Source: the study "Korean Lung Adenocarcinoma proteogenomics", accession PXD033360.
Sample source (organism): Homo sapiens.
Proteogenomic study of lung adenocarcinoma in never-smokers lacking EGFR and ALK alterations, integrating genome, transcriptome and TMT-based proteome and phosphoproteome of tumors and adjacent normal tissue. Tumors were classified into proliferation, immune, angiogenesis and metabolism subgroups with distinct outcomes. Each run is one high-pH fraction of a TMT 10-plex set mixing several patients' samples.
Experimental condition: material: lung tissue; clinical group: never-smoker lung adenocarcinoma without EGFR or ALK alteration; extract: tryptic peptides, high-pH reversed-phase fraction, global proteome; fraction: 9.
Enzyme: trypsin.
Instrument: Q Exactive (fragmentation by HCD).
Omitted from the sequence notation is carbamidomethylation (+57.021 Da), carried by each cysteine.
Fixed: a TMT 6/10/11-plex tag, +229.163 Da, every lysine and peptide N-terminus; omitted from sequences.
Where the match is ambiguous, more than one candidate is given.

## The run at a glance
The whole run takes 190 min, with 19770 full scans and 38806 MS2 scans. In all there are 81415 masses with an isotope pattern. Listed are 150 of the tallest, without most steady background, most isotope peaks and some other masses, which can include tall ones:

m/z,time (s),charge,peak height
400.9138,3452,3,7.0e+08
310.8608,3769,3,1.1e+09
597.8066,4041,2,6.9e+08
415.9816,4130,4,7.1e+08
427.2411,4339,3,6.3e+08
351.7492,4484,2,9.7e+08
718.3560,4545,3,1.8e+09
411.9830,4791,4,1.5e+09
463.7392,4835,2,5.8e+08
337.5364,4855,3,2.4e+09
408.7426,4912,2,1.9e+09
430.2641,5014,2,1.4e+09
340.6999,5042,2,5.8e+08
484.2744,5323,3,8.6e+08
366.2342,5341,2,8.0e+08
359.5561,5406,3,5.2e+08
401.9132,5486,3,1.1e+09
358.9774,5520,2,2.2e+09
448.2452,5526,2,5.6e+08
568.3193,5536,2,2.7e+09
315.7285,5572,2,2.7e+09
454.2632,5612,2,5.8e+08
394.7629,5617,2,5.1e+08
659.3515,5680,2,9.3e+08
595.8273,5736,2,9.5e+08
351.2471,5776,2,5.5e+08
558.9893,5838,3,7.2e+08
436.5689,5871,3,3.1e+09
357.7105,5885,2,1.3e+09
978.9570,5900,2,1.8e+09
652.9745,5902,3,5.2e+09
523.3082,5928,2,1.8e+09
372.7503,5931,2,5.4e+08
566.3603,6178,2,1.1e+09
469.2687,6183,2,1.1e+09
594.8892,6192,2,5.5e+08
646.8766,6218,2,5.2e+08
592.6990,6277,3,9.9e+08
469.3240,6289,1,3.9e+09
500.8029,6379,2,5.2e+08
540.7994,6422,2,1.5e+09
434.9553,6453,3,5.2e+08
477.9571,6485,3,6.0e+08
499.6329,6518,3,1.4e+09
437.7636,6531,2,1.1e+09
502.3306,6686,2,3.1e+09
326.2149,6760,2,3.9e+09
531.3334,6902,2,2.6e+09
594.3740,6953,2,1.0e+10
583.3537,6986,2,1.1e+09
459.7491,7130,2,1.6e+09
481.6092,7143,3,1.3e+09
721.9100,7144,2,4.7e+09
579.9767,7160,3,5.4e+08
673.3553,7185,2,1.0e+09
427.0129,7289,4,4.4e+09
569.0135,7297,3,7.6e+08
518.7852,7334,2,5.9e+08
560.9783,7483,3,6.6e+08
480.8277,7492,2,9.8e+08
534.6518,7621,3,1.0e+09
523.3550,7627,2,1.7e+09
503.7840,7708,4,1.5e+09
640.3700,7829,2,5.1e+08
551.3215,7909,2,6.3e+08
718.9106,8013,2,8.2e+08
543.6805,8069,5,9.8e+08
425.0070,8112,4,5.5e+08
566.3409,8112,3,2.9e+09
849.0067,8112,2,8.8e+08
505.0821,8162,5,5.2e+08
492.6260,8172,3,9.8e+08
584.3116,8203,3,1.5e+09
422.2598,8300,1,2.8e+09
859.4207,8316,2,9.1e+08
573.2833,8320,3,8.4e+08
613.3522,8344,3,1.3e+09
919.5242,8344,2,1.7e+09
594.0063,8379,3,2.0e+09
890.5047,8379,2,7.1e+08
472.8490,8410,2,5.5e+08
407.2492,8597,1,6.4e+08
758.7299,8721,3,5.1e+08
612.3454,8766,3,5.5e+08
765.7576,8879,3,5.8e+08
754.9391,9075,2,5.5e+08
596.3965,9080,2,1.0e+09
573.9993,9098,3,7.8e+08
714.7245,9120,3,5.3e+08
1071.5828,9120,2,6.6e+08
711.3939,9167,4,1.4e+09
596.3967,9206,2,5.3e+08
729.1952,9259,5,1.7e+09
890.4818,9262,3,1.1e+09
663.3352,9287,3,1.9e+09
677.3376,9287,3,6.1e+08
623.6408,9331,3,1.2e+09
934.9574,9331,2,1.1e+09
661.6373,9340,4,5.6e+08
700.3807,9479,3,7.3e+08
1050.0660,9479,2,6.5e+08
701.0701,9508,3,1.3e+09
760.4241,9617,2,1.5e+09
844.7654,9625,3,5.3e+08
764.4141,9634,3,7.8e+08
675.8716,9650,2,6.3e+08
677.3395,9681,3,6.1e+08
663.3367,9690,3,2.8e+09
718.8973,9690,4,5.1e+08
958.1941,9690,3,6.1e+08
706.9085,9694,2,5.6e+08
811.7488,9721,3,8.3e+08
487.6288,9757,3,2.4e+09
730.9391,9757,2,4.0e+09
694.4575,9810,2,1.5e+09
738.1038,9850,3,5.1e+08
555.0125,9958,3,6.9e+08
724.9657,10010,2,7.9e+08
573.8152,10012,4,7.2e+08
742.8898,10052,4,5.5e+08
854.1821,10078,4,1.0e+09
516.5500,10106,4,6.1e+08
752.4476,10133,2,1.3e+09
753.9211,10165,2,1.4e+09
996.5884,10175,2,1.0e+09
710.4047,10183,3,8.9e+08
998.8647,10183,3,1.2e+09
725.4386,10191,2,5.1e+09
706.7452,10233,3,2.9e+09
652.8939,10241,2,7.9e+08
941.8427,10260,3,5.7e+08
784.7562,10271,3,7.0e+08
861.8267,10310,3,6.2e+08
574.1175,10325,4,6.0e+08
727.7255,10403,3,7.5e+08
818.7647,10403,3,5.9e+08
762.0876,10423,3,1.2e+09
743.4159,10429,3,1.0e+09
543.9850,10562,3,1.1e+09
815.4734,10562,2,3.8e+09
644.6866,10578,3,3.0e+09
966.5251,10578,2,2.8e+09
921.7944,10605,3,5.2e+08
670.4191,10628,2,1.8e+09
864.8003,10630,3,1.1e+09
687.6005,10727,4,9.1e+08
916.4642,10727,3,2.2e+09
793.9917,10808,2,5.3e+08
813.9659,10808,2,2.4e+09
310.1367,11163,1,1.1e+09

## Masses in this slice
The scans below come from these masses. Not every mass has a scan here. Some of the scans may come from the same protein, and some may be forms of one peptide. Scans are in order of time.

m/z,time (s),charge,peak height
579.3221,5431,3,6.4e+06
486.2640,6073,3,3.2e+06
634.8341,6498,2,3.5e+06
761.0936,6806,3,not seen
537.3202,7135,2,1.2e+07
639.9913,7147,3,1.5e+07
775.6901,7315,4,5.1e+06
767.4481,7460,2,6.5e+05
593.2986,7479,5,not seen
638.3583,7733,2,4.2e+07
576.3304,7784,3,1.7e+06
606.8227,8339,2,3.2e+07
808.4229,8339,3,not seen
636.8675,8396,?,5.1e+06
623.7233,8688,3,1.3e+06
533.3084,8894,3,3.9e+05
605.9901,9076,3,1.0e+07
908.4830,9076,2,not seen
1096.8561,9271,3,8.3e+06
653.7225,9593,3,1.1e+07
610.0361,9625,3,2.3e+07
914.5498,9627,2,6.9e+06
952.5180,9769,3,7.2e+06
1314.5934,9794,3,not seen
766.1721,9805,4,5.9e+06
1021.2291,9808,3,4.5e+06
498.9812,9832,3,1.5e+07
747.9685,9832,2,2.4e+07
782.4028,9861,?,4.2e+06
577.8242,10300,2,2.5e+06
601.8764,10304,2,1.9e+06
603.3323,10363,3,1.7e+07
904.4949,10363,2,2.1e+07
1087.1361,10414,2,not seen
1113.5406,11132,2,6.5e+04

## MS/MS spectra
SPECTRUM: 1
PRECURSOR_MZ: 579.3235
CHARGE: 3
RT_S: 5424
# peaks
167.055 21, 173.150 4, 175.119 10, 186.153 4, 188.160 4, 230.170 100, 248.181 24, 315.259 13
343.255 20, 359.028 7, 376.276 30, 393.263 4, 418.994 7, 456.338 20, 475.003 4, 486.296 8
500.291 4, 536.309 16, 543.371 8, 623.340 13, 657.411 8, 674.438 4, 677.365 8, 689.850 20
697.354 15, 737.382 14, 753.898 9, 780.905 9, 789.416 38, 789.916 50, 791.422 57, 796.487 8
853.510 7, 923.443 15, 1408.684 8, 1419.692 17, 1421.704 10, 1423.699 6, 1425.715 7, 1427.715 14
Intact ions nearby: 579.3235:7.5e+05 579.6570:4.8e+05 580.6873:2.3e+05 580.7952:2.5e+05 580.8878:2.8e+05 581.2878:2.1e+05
Interpreted peaks: 230.170 (intact tag), 315.259 (a1), 343.255 (b1), 376.276 (y1), 456.338 (b2), 500.291 (b7(2+)), 536.309 (y2), 543.371 (b3), 623.340 (y3), 657.411 (b4), 697.354 (y10(2+)), 737.382 (y4), 796.487 (b5-17), 853.510 (b6-17), 923.443 (y6)
Candidate sequences:
  IISNRGENSCK 0.99
Protein: Epidermal growth factor receptor (EGFR, P00533)

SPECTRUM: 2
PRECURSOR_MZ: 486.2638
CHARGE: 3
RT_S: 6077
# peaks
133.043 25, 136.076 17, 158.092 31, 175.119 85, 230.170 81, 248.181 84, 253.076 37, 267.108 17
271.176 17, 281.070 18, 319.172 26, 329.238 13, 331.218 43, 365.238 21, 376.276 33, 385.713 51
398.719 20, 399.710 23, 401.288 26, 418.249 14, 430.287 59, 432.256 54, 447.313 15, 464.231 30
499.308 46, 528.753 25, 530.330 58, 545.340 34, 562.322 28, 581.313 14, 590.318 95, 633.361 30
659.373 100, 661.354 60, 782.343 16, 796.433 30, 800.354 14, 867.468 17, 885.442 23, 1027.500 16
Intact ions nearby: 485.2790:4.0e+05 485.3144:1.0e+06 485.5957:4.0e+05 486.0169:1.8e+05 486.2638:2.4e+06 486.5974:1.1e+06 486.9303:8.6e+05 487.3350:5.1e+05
Interpreted peaks: 133.043 (immonium C(cam)), 158.092 (y1-17), 175.119 (y1), 230.170 (intact tag), 267.108 (internal-HE), 271.176 (y2-17), 331.218 (b1), 398.719 (y6(2+)), 399.710 (b5(2+)), 401.288 (y3), 430.287 (b2), 464.231 (b6(2+)), 528.753 (b7(2+)), 530.330 (y4), 562.322 (a3), 590.318 (b3), 633.361 (a4), 659.373 (y5), 661.354 (b4), 796.433 (y6), 867.468 (y7), 1027.500 (y8)
Candidate sequences:
  TVCAHEELLR 0.99
Protein: Microfibrillar-associated protein 2 (MFAP2, P55001)

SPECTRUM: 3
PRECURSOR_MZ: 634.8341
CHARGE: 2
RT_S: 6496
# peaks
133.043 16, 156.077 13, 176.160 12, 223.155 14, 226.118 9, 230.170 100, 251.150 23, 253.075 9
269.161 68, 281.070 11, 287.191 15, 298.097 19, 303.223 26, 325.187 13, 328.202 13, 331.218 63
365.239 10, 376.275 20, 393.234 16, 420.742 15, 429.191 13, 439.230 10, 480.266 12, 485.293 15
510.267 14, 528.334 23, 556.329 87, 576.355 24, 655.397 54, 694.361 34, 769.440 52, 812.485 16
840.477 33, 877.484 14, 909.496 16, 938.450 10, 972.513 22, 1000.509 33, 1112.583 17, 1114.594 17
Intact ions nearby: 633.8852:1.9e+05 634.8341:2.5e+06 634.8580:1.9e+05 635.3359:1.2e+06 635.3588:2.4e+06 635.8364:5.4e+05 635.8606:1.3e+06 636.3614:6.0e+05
Interpreted peaks: 133.043 (immonium C(cam)), 226.118 (internal-PGA), 230.170 (intact tag), 251.150 (y2-18), 269.161 (y2), 298.097 (internal-CH), 303.223 (a1), 325.187 (internal-PGAV), 331.218 (b1), 429.191 (y3), 439.230 (internal-PGAVN), 485.293 (b3), 510.267 (internal-PGAVNA), 528.334 (a4), 556.329 (b4), 655.397 (b5), 769.440 (b6), 812.485 (a7), 840.477 (b7), 938.450 (y9), 972.513 (a8), 1000.509 (b8)
Candidate sequences:
  TPGAVNACHL 0.99
Protein: Lysozyme C (LYZ, P61626)

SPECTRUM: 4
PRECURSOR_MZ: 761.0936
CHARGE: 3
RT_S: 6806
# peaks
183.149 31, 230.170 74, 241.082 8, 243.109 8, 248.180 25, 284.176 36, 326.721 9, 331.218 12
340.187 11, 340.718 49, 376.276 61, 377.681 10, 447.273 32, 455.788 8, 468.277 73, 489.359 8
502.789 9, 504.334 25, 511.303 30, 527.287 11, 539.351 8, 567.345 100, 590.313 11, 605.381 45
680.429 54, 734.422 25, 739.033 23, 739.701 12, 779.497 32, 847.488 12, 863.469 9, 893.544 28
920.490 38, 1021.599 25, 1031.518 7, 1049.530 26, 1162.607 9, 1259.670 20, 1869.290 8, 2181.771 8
Interpreted peaks: 230.170 (intact tag), 243.109 (internal-NQ), 284.176 (b3(2+)), 331.218 (b1), 340.187 (internal-PLE), 340.718 (b4(2+)), 376.276 (y1), 447.273 (b6(2+)), 468.277 (b2), 502.789 (b7-17(2+)), 504.334 (y2), 511.303 (b7(2+)), 539.351 (a3), 567.345 (b3), 605.381 (y3), 680.429 (b4), 734.422 (y4), 779.497 (b5), 863.469 (y5), 893.544 (b6), 920.490 (y6), 1021.599 (b7), 1031.518 (y7-18), 1049.530 (y7), 1162.607 (y8), 1259.670 (y9)
Candidate sequences:
  THVIVNQPLEGEETQK with an M+1 precursor 0.99
Protein: Very large A-kinase anchor protein (CRYBG3, Q68DQ2)

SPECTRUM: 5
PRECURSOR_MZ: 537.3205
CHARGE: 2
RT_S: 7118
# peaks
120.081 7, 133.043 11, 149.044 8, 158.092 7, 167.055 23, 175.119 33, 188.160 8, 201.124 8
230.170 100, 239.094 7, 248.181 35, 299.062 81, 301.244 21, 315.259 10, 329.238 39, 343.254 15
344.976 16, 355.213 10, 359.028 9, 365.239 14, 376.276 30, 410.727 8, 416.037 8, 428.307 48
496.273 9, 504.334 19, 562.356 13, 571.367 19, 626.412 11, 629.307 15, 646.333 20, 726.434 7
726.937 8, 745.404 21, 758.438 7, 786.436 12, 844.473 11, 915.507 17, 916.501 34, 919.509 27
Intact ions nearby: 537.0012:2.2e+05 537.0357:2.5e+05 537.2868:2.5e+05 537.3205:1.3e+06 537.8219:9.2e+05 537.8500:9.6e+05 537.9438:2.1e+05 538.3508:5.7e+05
Interpreted peaks: 133.043 (immonium C(cam)), 158.092 (y1-17), 175.119 (y1), 230.170 (intact tag), 301.244 (a1), 329.238 (b1), 428.307 (b2), 626.412 (b4), 629.307 (y5-17), 646.333 (y5), 745.404 (y6), 758.438 (a5), 786.436 (b5)
Candidate sequences:
  VVPTCLR 0.99
Protein: Interferon regulatory factor 3 (IRF3, Q14653)

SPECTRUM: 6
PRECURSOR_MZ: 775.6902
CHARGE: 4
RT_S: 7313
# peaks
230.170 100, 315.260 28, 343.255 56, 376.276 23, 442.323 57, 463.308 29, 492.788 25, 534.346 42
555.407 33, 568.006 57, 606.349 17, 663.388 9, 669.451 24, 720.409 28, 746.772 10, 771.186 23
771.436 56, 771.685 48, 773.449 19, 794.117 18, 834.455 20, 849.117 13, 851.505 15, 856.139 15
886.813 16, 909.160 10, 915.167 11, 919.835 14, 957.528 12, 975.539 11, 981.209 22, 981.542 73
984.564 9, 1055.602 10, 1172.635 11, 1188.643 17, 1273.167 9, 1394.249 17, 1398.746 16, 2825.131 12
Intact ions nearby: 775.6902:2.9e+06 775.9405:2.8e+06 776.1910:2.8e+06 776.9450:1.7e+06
Interpreted peaks: 230.170 (intact tag), 315.260 (a1), 343.255 (b1), 376.276 (y1), 442.323 (b2), 463.308 (y2), 534.346 (y3), 555.407 (b3), 568.006 (y12(3+)), 606.349 (y13(3+)), 663.388 (y4), 669.451 (b4), 720.409 (y5), 771.186 (prec-18(4+)), 771.436 (prec-17(4+)), 771.685 (prec-17(4+) iso1), 773.449 (y11(2+)), 794.117 (b19(3+)), 834.455 (y6), 849.117 (y21(3+)), 851.505 (y12(2+)), 856.139 (b21(3+)), 886.813 (y22(3+)), 919.835 (y23(3+)), 984.564 (b8), 1055.602 (b9), 1172.635 (y19(2+)), 1188.643 (y10), 1273.167 (y21(2+)), 1398.746 (b12)
Candidate sequences:
  LVINSGNGAVEDRKPSGLNGEASK 0.99
Protein: CD44 antigen (CD44, P16070)

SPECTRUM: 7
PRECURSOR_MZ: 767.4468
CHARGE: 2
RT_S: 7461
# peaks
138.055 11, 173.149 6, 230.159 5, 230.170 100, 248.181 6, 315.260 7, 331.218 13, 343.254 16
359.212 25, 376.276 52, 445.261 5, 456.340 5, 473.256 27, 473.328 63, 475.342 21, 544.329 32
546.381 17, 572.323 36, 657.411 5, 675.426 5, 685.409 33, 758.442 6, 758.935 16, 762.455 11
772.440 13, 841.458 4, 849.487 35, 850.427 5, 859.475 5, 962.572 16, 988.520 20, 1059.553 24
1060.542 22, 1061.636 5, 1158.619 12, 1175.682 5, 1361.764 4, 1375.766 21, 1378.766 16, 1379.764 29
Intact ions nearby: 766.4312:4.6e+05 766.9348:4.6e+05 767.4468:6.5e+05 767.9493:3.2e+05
Interpreted peaks: 230.170 (intact tag), 331.218 (a1), 359.212 (b1), 376.276 (y1), 445.261 (a2), 473.256 (b2), 475.342 (y2), 544.329 (a3), 546.381 (y3), 572.323 (b3), 657.411 (y4-18), 675.426 (y4), 685.409 (b4), 758.442 (prec-18(2+)), 758.935 (prec-17(2+)), 762.455 (y5), 772.440 (b5), 841.458 (b6-18), 849.487 (y6), 859.475 (b6), 962.572 (y7), 988.520 (b7), 1059.553 (b8), 1061.636 (y8), 1158.619 (b9), 1175.682 (y9)
Candidate sequences:
  ENVLSSEAVK 0.99
Protein: Very large A-kinase anchor protein (CRYBG3, Q68DQ2)

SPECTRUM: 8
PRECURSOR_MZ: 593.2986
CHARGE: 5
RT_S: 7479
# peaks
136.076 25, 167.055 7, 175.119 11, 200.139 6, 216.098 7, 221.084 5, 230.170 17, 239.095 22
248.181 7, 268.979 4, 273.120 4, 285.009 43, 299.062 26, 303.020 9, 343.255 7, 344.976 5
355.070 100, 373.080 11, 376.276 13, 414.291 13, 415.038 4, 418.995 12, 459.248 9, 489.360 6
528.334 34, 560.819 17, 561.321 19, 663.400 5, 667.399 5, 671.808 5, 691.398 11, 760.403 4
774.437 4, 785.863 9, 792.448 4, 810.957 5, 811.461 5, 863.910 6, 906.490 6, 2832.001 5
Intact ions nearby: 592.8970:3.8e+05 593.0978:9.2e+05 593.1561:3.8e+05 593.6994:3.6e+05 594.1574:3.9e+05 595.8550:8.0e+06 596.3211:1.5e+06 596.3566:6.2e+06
Interpreted peaks: 136.076 (immonium Y), 175.119 (y1), 230.170 (intact tag), 273.120 (internal-SQG), 343.255 (b1), 414.291 (b2), 528.334 (b3), 663.400 (a4), 671.808 (y10(2+)), 691.398 (b4), 774.437 (b5-18), 785.863 (y12(2+)), 792.448 (b5), 863.910 (y14(2+)), 906.490 (b6)
Candidate sequences:
  LANYTNLSQGVVEHEEDEESRRR with an M+2 precursor 0.85
Protein: Solute carrier family 12 member 7 (SLC12A7, Q9Y666)

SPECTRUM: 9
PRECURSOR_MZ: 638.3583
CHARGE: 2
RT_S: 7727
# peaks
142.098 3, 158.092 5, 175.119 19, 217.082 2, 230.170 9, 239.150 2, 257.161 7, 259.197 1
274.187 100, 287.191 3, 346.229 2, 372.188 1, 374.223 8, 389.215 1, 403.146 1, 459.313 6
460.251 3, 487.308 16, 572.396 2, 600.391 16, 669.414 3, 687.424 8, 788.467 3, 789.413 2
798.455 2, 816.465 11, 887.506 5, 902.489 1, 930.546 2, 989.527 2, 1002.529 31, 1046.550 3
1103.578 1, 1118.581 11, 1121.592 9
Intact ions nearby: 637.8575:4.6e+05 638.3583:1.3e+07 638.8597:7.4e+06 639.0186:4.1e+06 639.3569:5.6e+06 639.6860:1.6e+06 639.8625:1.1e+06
Interpreted peaks: 158.092 (y1-17), 175.119 (y1), 217.082 (internal-SE), 230.170 (intact tag), 257.161 (y2-17), 259.197 (a1), 274.187 (y2), 287.191 (b1), 346.229 (a2), 372.188 (y3-17), 374.223 (b2), 389.215 (y3), 403.146 (internal-SEAD), 459.313 (a3), 460.251 (y4), 487.308 (b3), 572.396 (a4), 600.391 (b4), 669.414 (b5-18), 687.424 (b5), 788.467 (a6), 789.413 (y7), 798.455 (b6-18), 816.465 (b6), 887.506 (b7), 902.489 (y8), 989.527 (y9), 1002.529 (b8)
Candidate sequences:
  GSLLSEADVR 0.99
Protein: Mesothelin (MSLN, Q13421)

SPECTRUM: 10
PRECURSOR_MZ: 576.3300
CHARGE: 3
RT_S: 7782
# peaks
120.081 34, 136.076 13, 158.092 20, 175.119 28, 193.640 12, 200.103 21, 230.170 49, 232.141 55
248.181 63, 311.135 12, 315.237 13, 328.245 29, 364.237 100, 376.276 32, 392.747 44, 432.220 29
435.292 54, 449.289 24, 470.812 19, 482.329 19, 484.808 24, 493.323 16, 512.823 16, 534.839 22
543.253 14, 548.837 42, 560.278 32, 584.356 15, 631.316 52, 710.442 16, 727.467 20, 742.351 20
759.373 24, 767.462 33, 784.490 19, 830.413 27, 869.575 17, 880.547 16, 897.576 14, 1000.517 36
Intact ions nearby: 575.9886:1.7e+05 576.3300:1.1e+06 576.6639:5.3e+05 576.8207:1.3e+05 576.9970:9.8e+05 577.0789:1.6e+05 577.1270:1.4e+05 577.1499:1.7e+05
Interpreted peaks: 158.092 (y1-17), 175.119 (y1), 193.640 (b1(2+)), 200.103 (internal-AQ), 230.170 (intact tag), 232.141 (y2), 364.237 (b4(2+)), 392.747 (b5(2+)), 432.220 (y4), 449.289 (b6(2+)), 482.329 (b2-17), 484.808 (b7(2+)), 543.253 (y5-17), 548.837 (b8(2+)), 560.278 (y5), 584.356 (b9(2+)), 631.316 (y6), 710.442 (b4-17), 727.467 (b4), 742.351 (y7-17), 759.373 (y7), 767.462 (b5-17), 784.490 (b5), 830.413 (y8), 869.575 (a6), 880.547 (b6-17), 897.576 (b6), 1000.517 (y10)
Candidate sequences:
  RLLDGLAQAQAEGR 0.99
Protein: 1-phosphatidylinositol 4,5-bisphosphate phosphodiesterase beta-3 (PLCB3, Q01970)

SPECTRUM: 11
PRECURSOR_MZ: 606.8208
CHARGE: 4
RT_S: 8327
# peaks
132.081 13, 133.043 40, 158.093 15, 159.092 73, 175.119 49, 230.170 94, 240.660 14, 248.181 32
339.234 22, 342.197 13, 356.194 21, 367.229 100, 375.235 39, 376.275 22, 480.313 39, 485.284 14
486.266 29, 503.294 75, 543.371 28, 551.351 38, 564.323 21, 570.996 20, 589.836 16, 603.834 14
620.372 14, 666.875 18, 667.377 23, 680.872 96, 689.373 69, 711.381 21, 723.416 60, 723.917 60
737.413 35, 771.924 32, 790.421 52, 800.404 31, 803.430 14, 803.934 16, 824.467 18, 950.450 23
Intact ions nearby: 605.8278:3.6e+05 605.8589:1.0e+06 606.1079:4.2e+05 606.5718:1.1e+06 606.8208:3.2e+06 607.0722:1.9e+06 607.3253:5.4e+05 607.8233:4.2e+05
Interpreted peaks: 133.043 (immonium C(cam)), 158.093 (y1-17), 159.092 (immonium W), 175.119 (y1), 230.170 (intact tag), 240.660 (b2(2+)), 339.234 (a1), 356.194 (b4(2+)), 367.229 (b1), 375.235 (y3), 480.313 (b2), 485.284 (y4-18), 486.266 (y4-17), 503.294 (y4), 551.351 (b3), 603.834 (b8(2+)), 680.872 (b10(2+)), 689.373 (y5), 711.381 (b4), 737.413 (b11(2+)), 790.421 (y6), 800.404 (y13(2+)), 824.467 (b5), 950.450 (y7)
Candidate sequences:
  HLACLPREPGLCTWQSLR with an M+1 precursor 0.99
Protein: Metalloproteinase inhibitor 1 (TIMP1, P01033)

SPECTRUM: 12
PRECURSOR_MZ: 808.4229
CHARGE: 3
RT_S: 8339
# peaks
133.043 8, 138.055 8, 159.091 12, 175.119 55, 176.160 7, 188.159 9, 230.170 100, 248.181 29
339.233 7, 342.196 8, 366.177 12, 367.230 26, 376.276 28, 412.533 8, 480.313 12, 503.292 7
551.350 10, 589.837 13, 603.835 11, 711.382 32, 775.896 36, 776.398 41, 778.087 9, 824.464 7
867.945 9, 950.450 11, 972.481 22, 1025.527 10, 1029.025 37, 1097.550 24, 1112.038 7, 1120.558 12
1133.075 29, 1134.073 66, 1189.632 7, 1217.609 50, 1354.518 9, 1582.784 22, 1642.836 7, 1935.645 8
Interpreted peaks: 133.043 (immonium C(cam)), 159.091 (immonium W), 175.119 (y1), 230.170 (intact tag), 339.233 (a1), 367.230 (b1), 480.313 (b2), 503.292 (y4), 551.350 (b3), 603.835 (b8(2+)), 711.382 (b4), 824.464 (b5), 867.945 (b13(2+)), 950.450 (y7), 972.481 (y16(2+)), 1029.025 (y17(2+)), 1120.558 (y9), 1189.632 (b8-17), 1217.609 (y10), 1582.784 (y13-17)
Candidate sequences:
  HLACLPREPGLCTWQSLR 0.99
Protein: Metalloproteinase inhibitor 1 (TIMP1, P01033)

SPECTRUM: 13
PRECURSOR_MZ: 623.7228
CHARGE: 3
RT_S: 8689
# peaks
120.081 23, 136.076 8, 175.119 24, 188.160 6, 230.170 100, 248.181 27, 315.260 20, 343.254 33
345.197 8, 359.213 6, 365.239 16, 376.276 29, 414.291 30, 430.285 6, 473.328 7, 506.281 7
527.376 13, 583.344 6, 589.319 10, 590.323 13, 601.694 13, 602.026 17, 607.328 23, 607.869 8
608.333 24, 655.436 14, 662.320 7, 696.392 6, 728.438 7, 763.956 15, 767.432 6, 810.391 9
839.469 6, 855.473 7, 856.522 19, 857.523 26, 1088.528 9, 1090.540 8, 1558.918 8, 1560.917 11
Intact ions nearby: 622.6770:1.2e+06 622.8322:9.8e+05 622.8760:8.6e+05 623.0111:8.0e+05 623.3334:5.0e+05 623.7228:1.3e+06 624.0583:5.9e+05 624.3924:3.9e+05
Interpreted peaks: 120.081 (immonium F), 136.076 (immonium Y), 230.170 (intact tag), 315.260 (a1), 343.254 (b1), 376.276 (y1), 414.291 (b2), 527.376 (b3), 607.869 (y6(2+)), 655.436 (b4), 728.438 (y8(2+)), 763.956 (y9(2+))
Candidate sequences:
  LAIQFGNYKK 0.99
Protein: Biglycan (BGN, P21810)

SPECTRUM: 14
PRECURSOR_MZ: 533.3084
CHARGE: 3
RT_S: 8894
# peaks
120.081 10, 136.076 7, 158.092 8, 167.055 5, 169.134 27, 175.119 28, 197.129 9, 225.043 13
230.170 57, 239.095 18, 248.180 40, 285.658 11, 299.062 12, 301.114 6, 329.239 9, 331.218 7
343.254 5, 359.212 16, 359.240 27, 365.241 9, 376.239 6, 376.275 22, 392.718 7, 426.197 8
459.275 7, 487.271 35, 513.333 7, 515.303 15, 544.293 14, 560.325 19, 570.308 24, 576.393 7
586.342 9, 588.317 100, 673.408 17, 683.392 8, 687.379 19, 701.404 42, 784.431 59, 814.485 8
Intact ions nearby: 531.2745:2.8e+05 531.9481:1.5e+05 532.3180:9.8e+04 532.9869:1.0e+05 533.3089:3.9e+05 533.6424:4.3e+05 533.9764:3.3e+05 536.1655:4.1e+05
Interpreted peaks: 158.092 (y1-17), 169.134 (internal-PV-28), 175.119 (y1), 197.129 (internal-PV), 230.170 (intact tag), 301.114 (internal-NDA), 331.218 (a1), 359.212 (b1), 359.240 (y3), 392.718 (y7(2+)), 426.197 (internal-PVND), 459.275 (a2), 487.271 (b2), 560.325 (a3), 570.308 (b3-18), 588.317 (b3), 673.408 (a4), 683.392 (b4-18), 687.379 (y6), 701.404 (b4), 784.431 (y7), 814.485 (b5)
Candidate sequences:
  EQTLLPVNDALR 0.98
Protein: Phosphatidylinositol-3,5-bisphosphate 3-phosphatase MTMR6 (MTMR6, Q9Y217)

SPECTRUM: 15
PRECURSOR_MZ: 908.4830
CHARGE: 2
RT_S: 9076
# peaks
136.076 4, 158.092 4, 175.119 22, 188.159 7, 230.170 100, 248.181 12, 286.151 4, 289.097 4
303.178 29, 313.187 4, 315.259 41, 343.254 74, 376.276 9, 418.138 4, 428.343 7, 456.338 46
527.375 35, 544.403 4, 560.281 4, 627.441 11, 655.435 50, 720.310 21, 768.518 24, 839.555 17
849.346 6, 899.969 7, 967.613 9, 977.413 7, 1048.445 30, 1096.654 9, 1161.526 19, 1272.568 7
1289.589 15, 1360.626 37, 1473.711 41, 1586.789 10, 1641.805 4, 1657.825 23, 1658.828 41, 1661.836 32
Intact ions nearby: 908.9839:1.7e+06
Interpreted peaks: 158.092 (y1-17), 175.119 (y1), 230.170 (intact tag), 286.151 (y2-17), 289.097 (internal-CQ), 303.178 (y2), 313.187 (internal-LAQ), 315.259 (a1), 343.254 (b1), 418.138 (internal-QEC), 428.343 (a2), 456.338 (b2), 527.375 (b3), 560.281 (y4), 627.441 (a4), 655.435 (b4), 720.310 (y5), 768.518 (b5), 839.555 (b6), 849.346 (y6), 899.969 (prec-17(2+)), 967.613 (b7), 977.413 (y7), 1048.445 (y8), 1096.654 (b8), 1161.526 (y9), 1272.568 (y10-17), 1289.589 (y10), 1360.626 (y11), 1473.711 (y12)
Candidate sequences:
  LLAQLAQECQEQR 0.99
Protein: 1-phosphatidylinositol 4,5-bisphosphate phosphodiesterase beta-3 (PLCB3, Q01970)

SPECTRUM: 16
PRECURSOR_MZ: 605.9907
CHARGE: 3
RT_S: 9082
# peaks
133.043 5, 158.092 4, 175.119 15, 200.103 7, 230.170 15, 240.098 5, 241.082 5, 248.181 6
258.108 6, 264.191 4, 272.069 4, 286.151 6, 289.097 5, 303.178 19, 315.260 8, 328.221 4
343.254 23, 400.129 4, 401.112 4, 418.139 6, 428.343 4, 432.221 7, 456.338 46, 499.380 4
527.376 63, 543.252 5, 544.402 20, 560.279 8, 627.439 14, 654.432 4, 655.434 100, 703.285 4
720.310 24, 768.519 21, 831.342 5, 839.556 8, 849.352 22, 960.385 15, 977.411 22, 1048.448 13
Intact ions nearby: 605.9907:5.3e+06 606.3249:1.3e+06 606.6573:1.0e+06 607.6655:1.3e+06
Same neutral mass as scan 15, in a different charge state and at about the same time. The peaks in common include scan 15's b6, y1, y2, y4, y5, y6, y7 and y8.
Interpreted peaks: 133.043 (immonium C(cam)), 158.092 (y1-17), 175.119 (y1), 200.103 (internal-AQ), 230.170 (intact tag), 240.098 (internal-QE-18), 258.108 (internal-QE), 286.151 (y2-17), 289.097 (internal-CQ), 303.178 (y2), 315.260 (a1), 343.254 (b1), 400.129 (internal-QEC-18), 418.139 (internal-QEC), 428.343 (a2), 432.221 (y3), 456.338 (b2), 499.380 (a3), 527.376 (b3), 543.252 (y4-17), 560.279 (y4), 627.439 (a4), 655.434 (b4), 703.285 (y5-17), 720.310 (y5), 768.519 (b5), 831.342 (y6-18), 839.556 (b6), 849.352 (y6), 960.385 (y7-17), 977.411 (y7), 1048.448 (y8)
Candidate sequences:
  LLAQLAQECQEQR 0.99
Protein: 1-phosphatidylinositol 4,5-bisphosphate phosphodiesterase beta-3 (PLCB3, Q01970)

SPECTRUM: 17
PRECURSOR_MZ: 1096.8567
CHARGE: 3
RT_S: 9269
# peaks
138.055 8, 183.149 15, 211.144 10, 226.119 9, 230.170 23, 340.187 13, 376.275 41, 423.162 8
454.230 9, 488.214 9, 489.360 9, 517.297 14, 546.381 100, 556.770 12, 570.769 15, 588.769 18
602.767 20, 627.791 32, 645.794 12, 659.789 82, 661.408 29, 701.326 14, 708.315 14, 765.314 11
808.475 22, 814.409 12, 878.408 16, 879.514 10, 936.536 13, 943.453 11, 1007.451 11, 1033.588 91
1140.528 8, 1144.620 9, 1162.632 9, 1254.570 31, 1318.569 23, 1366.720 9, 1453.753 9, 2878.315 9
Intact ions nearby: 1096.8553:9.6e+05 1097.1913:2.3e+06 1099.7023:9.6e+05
Interpreted peaks: 183.149 (internal-PL-28), 211.144 (internal-PL), 226.119 (internal-PGA), 230.170 (intact tag), 340.187 (internal-PLE), 376.275 (y1), 454.230 (internal-NPLE), 488.214 (internal-PGAFD), 489.360 (y2), 517.297 (y8(2+)), 546.381 (y3), 661.408 (y4), 701.326 (b4-64), 765.314 (b4), 808.475 (y5), 814.409 (b5-64), 878.408 (b5), 879.514 (y6), 936.536 (y7), 943.453 (b6-64), 1007.451 (b6), 1033.588 (y8), 1144.620 (y9-18), 1162.632 (y9), 1318.569 (b10-64), 1366.720 (y11), 1453.753 (y12)
Candidate sequences:
  NM[Oxidation]NCIEM[Oxidation]GGNPLENSGFEPGAFDGLK 0.90
Protein: Biglycan (BGN, P21810)

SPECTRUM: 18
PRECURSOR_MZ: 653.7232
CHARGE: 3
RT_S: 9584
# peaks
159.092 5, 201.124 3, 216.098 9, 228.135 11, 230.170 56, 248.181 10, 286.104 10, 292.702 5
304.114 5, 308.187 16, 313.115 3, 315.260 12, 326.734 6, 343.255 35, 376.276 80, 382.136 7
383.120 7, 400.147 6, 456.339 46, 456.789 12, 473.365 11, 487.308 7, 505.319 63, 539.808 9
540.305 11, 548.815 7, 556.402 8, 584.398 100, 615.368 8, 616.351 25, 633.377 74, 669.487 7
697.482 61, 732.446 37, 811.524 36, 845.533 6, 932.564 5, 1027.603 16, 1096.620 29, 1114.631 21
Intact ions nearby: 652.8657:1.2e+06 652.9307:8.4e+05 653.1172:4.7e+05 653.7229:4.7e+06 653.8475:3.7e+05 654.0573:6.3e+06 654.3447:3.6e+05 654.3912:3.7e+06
Interpreted peaks: 201.124 (internal-SL), 216.098 (internal-NT), 228.135 (internal-IN), 230.170 (intact tag), 286.104 (internal-TDS-18), 304.114 (internal-TDS), 308.187 (y3-18(2+)), 315.260 (a1), 343.255 (b1), 376.276 (y1), 456.339 (b2), 487.308 (y2-18), 505.319 (y2), 556.402 (a3), 584.398 (b3), 615.368 (y3-18), 616.351 (y3-17), 633.377 (y3), 669.487 (a4), 697.482 (b4), 732.446 (y4), 811.524 (b5), 845.533 (y5), 932.564 (y6), 1027.603 (b7), 1096.620 (b8-18), 1114.631 (b8)
Candidate sequences:
  IIQINTDSLVQEK 0.99
Protein: Dedicator of cytokinesis protein 11 (DOCK11, Q5JSL3)

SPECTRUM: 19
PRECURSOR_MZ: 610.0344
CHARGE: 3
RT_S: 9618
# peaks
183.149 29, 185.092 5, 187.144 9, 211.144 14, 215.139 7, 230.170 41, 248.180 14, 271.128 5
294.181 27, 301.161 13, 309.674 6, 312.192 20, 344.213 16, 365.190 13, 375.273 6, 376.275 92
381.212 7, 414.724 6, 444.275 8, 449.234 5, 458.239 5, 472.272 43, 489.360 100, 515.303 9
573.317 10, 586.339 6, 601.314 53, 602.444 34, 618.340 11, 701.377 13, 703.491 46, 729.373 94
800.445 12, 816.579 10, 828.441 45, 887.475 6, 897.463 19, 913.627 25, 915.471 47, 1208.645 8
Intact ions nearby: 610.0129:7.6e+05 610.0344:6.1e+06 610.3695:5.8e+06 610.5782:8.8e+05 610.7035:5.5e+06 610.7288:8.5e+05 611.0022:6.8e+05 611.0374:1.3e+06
Interpreted peaks: 183.149 (internal-PL-28), 185.092 (internal-SP), 187.144 (internal-LT-28), 211.144 (internal-PL), 215.139 (internal-LT), 230.170 (intact tag), 294.181 (internal-PLT-18), 312.192 (internal-PLT), 344.213 (b1), 376.275 (y1), 444.275 (a2), 472.272 (b2), 489.360 (y2), 573.317 (a3), 601.314 (b3), 602.444 (y3), 701.377 (a4), 703.491 (y4), 729.373 (b4), 800.445 (a5), 816.579 (y5), 828.441 (b5), 887.475 (a6), 897.463 (b6-18), 913.627 (y6), 915.471 (b6), 1208.645 (b9-18)
Candidate sequences:
  NQEQVSPLTLLK 0.99
Protein: Alpha-2-antiplasmin (SERPINF2, P08697)

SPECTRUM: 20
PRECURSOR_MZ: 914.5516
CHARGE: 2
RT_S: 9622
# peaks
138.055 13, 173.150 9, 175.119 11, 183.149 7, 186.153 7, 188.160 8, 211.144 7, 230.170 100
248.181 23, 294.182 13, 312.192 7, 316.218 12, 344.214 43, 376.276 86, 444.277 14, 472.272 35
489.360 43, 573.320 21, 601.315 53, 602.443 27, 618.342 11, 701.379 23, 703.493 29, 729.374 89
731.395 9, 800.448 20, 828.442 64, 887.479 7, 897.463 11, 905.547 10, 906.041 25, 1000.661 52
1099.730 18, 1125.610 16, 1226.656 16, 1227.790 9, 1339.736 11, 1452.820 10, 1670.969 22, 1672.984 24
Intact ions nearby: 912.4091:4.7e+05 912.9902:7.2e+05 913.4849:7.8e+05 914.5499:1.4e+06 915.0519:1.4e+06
Same neutral mass as scan 19, at another charge and at about the same time. The peaks in common include that scan's b2, b3, b4, b5, y1, y2, y3 and y4.
Interpreted peaks: 183.149 (internal-PL-28), 211.144 (internal-PL), 230.170 (intact tag), 294.182 (internal-PLT-18), 312.192 (internal-PLT), 316.218 (a1), 344.214 (b1), 376.276 (y1), 444.277 (a2), 472.272 (b2), 489.360 (y2), 573.320 (a3), 601.315 (b3), 602.443 (y3), 701.379 (a4), 703.493 (y4), 729.374 (b4), 800.448 (a5), 828.442 (b5), 897.463 (b6-18), 905.547 (prec-18(2+)), 906.041 (prec-17(2+)), 1000.661 (y7), 1099.730 (y8), 1125.610 (b8), 1226.656 (b9), 1227.790 (y9), 1339.736 (b10), 1452.820 (b11)
Candidate sequences:
  NQEQVSPLTLLK 0.99
Protein: Alpha-2-antiplasmin (SERPINF2, P08697)

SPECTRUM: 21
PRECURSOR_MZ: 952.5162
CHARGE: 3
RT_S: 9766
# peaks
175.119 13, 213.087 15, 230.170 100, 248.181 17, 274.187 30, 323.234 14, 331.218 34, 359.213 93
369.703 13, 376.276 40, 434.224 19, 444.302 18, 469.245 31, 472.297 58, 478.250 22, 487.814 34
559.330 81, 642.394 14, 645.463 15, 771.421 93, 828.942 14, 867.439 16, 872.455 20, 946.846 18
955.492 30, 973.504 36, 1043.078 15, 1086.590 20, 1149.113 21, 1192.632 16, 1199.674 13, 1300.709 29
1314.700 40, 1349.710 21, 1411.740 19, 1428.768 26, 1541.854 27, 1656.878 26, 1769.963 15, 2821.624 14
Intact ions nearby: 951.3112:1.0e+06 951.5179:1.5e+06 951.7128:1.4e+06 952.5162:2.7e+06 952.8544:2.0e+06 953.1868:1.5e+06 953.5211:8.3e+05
Interpreted peaks: 213.087 (internal-PD), 230.170 (intact tag), 323.234 (y3(2+)), 331.218 (a1), 359.213 (b1), 376.276 (y1), 444.302 (a2), 472.297 (b2), 487.814 (y6(2+)), 559.330 (b3), 645.463 (y3), 828.942 (y12(2+)), 872.455 (b6), 946.846 (prec-17(3+)), 955.492 (b7-18), 973.504 (b7), 1043.078 (y16(2+)), 1086.590 (b8), 1149.113 (y18(2+)), 1192.632 (y19(2+)), 1199.674 (b9), 1300.709 (y9), 1314.700 (b10), 1411.740 (y10-17), 1428.768 (y10), 1541.854 (y11), 1656.878 (y12), 1769.963 (y13)
Candidate sequences:
  EISPDTTLLDLQNN[Ammonia-loss]DISELRK 0.35
  EISPDTTLLDLQN[Ammonia-loss]NDISELRK 0.35
  EISPDTTLLDLQ[Ammonia-loss]NNDISELRK 0.05
Protein: Biglycan (BGN, P21810), if the peptide is right

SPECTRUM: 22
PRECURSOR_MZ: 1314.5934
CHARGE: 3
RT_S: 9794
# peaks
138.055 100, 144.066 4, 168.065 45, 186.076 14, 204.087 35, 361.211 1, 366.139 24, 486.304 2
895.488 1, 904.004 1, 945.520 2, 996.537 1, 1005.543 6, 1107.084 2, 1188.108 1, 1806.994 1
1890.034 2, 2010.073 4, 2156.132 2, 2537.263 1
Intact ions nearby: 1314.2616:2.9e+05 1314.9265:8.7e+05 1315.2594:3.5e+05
Interpreted peaks: no ion series assigned
Candidate sequences: not identified

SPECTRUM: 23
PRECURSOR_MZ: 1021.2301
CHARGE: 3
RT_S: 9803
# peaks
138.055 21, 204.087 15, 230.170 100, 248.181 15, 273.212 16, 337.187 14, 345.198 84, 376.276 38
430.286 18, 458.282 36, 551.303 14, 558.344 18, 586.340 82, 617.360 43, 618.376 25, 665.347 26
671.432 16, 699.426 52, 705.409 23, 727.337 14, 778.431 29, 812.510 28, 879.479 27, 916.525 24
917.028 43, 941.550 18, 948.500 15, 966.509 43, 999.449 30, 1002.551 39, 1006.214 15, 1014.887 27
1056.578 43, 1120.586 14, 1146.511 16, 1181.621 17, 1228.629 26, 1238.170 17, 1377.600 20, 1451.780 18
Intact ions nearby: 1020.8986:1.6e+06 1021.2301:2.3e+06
Interpreted peaks: 230.170 (intact tag), 345.198 (b1), 376.276 (y1), 430.286 (a2), 458.282 (b2), 558.344 (a3), 586.340 (b3), 617.360 (y10(2+)), 618.376 (y4), 671.432 (a4), 699.426 (b4), 705.409 (y5), 812.510 (b5), 916.525 (y16(2+)), 917.028 (y16(2+) iso1), 941.550 (b6), 1002.551 (y18(2+)), 1014.887 (prec-17(3+)), 1056.578 (b7), 1228.629 (b9)
Candidate sequences:
  DLQLLEDGDLTVIGDRGTTLSGGQK with an M+2 precursor 0.99
Protein: ATP-binding cassette sub-family C member 4 (ABCC4, O15439)

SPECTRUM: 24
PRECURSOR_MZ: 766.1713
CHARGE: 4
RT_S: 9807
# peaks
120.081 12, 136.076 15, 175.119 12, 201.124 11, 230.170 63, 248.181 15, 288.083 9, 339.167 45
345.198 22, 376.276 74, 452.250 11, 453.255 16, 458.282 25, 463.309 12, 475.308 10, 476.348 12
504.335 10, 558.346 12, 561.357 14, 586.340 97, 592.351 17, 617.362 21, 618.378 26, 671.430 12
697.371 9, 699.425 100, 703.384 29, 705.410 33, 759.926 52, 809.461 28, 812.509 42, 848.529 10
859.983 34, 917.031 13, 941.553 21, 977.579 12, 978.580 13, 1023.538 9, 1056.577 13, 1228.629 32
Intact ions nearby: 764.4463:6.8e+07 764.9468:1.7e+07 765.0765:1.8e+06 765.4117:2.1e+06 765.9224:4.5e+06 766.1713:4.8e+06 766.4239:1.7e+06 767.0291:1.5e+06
Interpreted peaks: 201.124 (internal-TV), 230.170 (intact tag), 288.083 (internal-DGD), 345.198 (b1), 376.276 (y1), 458.282 (b2), 504.335 (y2), 558.346 (a3), 561.357 (y3), 586.340 (b3), 617.362 (y10(2+)), 618.378 (y4), 671.430 (a4), 699.425 (b4), 703.384 (y12(2+)), 705.410 (y5), 759.926 (y13(2+)), 809.461 (y14(2+)), 812.509 (b5), 859.983 (y15(2+)), 941.553 (b6), 1056.577 (b7), 1228.629 (b9)
Candidate sequences:
  DLQLLEDGDLTVIGDRGTTLSGGQK with an M+2 precursor 0.99
Protein: ATP-binding cassette sub-family C member 4 (ABCC4, O15439)

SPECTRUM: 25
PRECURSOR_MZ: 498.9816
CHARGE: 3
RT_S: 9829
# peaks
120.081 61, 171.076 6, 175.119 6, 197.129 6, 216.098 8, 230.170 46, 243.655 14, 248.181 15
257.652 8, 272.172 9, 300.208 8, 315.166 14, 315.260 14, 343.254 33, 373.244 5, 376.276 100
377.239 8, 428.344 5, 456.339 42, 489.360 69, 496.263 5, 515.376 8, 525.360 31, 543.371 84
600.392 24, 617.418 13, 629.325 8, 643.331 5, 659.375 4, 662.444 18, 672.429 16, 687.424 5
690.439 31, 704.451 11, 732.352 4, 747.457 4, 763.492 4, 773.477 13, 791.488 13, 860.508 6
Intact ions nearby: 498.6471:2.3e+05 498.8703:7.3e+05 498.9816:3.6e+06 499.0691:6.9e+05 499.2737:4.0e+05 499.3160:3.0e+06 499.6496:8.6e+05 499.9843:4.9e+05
Interpreted peaks: 120.081 (immonium F), 216.098 (internal-SQ), 230.170 (intact tag), 315.260 (a1), 343.254 (b1), 376.276 (y1), 428.344 (a2), 456.339 (b2), 489.360 (y2), 515.376 (a3), 525.360 (b3-18), 543.371 (b3), 600.392 (y3-17), 617.418 (y3), 662.444 (a4), 672.429 (b4-18), 687.424 (y4-17), 690.439 (b4), 704.451 (y4), 763.492 (a5), 773.477 (b5-18), 791.488 (b5), 860.508 (b6-18)
Candidate sequences:
  LLSFTSQLK 0.99
Protein: Solute carrier family 12 member 7 (SLC12A7, Q9Y666)

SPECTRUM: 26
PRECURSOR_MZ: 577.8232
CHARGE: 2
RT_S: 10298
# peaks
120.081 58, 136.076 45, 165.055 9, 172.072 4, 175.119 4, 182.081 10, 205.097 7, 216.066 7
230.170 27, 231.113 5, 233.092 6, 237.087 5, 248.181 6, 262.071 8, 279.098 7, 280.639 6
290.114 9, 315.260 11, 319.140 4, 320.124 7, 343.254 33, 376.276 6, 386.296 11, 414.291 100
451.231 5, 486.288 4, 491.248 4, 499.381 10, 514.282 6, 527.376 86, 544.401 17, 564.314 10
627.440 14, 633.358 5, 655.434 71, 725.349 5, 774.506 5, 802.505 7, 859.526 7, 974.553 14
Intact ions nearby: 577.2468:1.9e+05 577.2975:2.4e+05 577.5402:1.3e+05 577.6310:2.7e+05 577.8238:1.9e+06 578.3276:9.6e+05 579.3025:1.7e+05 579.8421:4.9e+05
Against scan 13, this peptide measures about 714.51 Da lighter. Recurring here: that scan's b1, b2, b3 and b4.
Interpreted peaks: 120.081 (immonium F), 136.076 (immonium Y), 172.072 (internal-GN), 182.081 (y1), 205.097 (internal-FG), 230.170 (intact tag), 279.098 (y2-17), 315.260 (a1), 319.140 (internal-FGN), 343.254 (b1), 386.296 (a2), 414.291 (b2), 499.381 (a3), 527.376 (b3), 627.440 (a4), 655.434 (b4), 774.506 (a5), 802.505 (b5), 859.526 (b6)
Candidate sequences:
  LAIQFGNY 0.99
Protein: Biglycan (BGN, P21810)

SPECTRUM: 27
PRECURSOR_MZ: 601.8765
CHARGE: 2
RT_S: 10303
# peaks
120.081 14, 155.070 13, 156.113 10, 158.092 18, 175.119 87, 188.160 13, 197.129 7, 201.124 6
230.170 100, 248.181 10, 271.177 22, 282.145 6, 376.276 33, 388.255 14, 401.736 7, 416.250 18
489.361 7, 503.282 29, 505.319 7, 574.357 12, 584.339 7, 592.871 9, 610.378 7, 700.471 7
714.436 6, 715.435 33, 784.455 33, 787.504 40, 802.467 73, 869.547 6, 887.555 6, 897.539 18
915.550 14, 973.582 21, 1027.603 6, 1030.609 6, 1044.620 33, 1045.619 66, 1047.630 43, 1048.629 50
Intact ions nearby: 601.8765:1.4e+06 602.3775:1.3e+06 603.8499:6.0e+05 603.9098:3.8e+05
Interpreted peaks: 158.092 (y1-17), 175.119 (y1), 201.124 (internal-IS), 230.170 (intact tag), 271.177 (y2-17), 388.255 (a1), 416.250 (b1), 503.282 (b2), 574.357 (a3), 584.339 (b3-18), 592.871 (prec-18(2+)), 700.471 (y6), 715.435 (b4), 784.455 (b5-18), 787.504 (y7), 802.467 (b5), 887.555 (a6), 897.539 (b6-18), 915.550 (b6)
Candidate sequences:
  WSVISLLR 0.99
Protein: Calcium homeostasis modulator protein 2 (CALHM2, Q9HA72) (or a close relative)

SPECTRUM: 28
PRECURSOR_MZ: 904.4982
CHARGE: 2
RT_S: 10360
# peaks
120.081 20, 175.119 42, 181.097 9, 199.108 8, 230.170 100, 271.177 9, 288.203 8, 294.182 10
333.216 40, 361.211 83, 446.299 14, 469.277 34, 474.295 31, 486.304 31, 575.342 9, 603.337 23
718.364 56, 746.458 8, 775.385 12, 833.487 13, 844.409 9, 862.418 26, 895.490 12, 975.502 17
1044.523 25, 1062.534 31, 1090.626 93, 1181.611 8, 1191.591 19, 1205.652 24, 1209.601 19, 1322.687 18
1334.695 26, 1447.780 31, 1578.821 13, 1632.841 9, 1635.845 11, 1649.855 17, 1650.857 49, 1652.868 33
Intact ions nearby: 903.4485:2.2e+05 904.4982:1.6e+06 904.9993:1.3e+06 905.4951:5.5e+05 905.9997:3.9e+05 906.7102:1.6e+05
Interpreted peaks: 120.081 (immonium F), 175.119 (y1), 181.097 (internal-PT-18), 199.108 (internal-PT), 230.170 (intact tag), 271.177 (y2-17), 288.203 (y2), 333.216 (a1), 361.211 (b1), 446.299 (a2), 469.277 (y4-17), 474.295 (b2), 486.304 (y4), 575.342 (a3), 603.337 (b3), 718.364 (b4), 746.458 (y6), 775.385 (b5), 833.487 (y7), 844.409 (b6-18), 862.418 (b6), 895.490 (prec-18(2+)), 975.502 (b7), 1044.523 (b8-18), 1062.534 (b8), 1090.626 (y10), 1181.611 (a9), 1191.591 (b9-18), 1205.652 (y11), 1209.601 (b9), 1322.687 (b10), 1334.695 (y12), 1447.780 (y13)
Candidate sequences:
  MIEN[Deamidated]GSLSFLPTLR 0.99
Protein: Biglycan (BGN, P21810)

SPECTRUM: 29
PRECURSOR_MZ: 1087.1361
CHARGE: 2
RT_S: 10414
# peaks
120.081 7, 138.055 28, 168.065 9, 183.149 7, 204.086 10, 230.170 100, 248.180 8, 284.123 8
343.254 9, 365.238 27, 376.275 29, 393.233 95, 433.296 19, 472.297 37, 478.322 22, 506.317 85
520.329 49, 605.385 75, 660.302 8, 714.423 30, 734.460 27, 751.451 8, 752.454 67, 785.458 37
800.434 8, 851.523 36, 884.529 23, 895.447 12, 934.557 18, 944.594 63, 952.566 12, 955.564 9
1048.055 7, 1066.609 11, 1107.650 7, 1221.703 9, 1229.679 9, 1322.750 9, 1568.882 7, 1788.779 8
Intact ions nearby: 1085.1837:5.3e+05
Interpreted peaks: 120.081 (immonium F), 230.170 (intact tag), 365.238 (a1), 376.275 (y1), 393.233 (b1), 433.296 (y2), 478.322 (a2), 506.317 (b2), 520.329 (y3), 605.385 (b3), 734.460 (y5), 752.454 (b4), 851.523 (b5), 934.557 (b6-18), 944.594 (y7), 952.566 (b6), 1066.609 (b7), 1107.650 (y8), 1221.703 (y9), 1229.679 (b8), 1322.750 (y10), 1568.882 (y12)
Candidate sequences:
  YIVFVTNYPLTISGK 0.99
Protein: Medium-chain acyl-CoA ligase ACSF2, mitochondrial (ACSF2, Q96CM8)

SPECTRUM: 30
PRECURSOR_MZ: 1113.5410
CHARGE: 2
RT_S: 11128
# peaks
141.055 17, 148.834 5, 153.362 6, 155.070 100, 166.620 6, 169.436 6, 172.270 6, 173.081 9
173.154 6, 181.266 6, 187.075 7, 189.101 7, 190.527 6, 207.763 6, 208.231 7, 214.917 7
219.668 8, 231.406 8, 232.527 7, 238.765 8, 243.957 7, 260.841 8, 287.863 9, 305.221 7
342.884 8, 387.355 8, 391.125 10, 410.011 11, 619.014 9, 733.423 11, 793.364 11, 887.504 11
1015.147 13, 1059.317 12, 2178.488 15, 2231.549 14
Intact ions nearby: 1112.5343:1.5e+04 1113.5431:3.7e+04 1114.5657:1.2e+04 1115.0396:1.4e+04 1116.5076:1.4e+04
Interpreted peaks: no ion series assigned
Candidate sequences: unassigned

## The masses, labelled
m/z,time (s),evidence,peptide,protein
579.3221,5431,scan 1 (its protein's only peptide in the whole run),IISNRGENSCK,EGFR (rests on one peptide)
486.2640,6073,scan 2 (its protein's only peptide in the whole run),TVCAHEELLR,MFAP2 (rests on one peptide)
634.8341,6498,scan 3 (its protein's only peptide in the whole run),TPGAVNACHL,LYZ (rests on one peptide)
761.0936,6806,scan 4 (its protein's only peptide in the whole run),THVIVNQPLEGEETQK with an M+1 precursor,CRYBG3 (rests on one peptide)
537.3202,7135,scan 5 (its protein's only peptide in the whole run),VVPTCLR,IRF3 (rests on one peptide)
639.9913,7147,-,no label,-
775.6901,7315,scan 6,LVINSGNGAVEDRKPSGLNGEASK,CD44
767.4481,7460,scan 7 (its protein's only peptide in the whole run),ENVLSSEAVK,CRYBG3 (rests on one peptide)
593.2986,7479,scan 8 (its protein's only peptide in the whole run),LANYTNLSQGVVEHEEDEESRRR with an M+2 precursor,SLC12A7 (rests on one peptide)
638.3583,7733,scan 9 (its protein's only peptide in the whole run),GSLLSEADVR,MSLN (rests on one peptide)
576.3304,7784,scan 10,RLLDGLAQAQAEGR,PLCB3
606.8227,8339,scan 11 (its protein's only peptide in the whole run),HLACLPREPGLCTWQSLR with an M+1 precursor,TIMP1 (rests on one peptide)
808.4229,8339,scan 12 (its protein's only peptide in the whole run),HLACLPREPGLCTWQSLR,TIMP1 (rests on one peptide)
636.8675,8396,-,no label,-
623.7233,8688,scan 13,LAIQFGNYKK,BGN
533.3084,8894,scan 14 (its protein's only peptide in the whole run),EQTLLPVNDALR,MTMR6 (rests on one peptide)
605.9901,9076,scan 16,LLAQLAQECQEQR,PLCB3
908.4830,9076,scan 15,LLAQLAQECQEQR,PLCB3
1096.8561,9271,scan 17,NM[Oxidation]NCIEM[Oxidation]GGNPLENSGFEPGAFDGLK,BGN
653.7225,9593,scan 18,IIQINTDSLVQEK,DOCK11
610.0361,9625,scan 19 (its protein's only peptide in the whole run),NQEQVSPLTLLK,SERPINF2 (rests on one peptide)
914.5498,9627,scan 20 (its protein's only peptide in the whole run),NQEQVSPLTLLK,SERPINF2 (rests on one peptide)
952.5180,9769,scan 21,EISPDTTLLDLQNN[Ammonia-loss]DISELRK (only a guess),"BGN, if the peptide is right"
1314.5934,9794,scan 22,no label,-
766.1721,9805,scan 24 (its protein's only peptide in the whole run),DLQLLEDGDLTVIGDRGTTLSGGQK with an M+2 precursor,ABCC4 (rests on one peptide)
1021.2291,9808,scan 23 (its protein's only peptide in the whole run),DLQLLEDGDLTVIGDRGTTLSGGQK with an M+2 precursor,ABCC4 (rests on one peptide)
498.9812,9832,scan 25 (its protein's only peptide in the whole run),LLSFTSQLK,SLC12A7 (rests on one peptide)
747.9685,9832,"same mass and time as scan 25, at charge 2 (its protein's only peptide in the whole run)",LLSFTSQLK,SLC12A7 (rests on one peptide)
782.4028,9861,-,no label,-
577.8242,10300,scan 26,LAIQFGNY,BGN
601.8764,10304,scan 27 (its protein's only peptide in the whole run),WSVISLLR,CALHM2 (or a close relative) (rests on one peptide)
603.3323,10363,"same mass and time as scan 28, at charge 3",MIEN[Deamidated]GSLSFLPTLR,BGN
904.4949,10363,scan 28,MIEN[Deamidated]GSLSFLPTLR,BGN
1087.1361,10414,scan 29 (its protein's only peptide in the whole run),YIVFVTNYPLTISGK,ACSF2 (rests on one peptide)
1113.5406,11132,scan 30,no label,-

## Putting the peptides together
- Scans 4 and 7: 2 peptides of Very large A-kinase anchor protein (CRYBG3, Q68DQ2). These scans cover residues 63-72 and 2949-2964 of its 2970 residues.
- Scans 8 and 25: 2 peptides of Solute carrier family 12 member 7 (SLC12A7, Q9Y666). These scans cover residues 89-111 and 711-719 of its 1083 residues.
- Scans 10, 15 and 16: 2 peptides of 1-phosphatidylinositol 4,5-bisphosphate phosphodiesterase beta-3 (PLCB3, Q01970). These scans cover residues 991-1004 and 1168-1180 of its 1234 residues.
- Scans 13, 17, 26 and 28: 4 peptides of Biglycan (BGN, P21810). These scans cover residues 184-209, 267-280 and 359-368 of its 368 residues. Scan 21 may belong here too.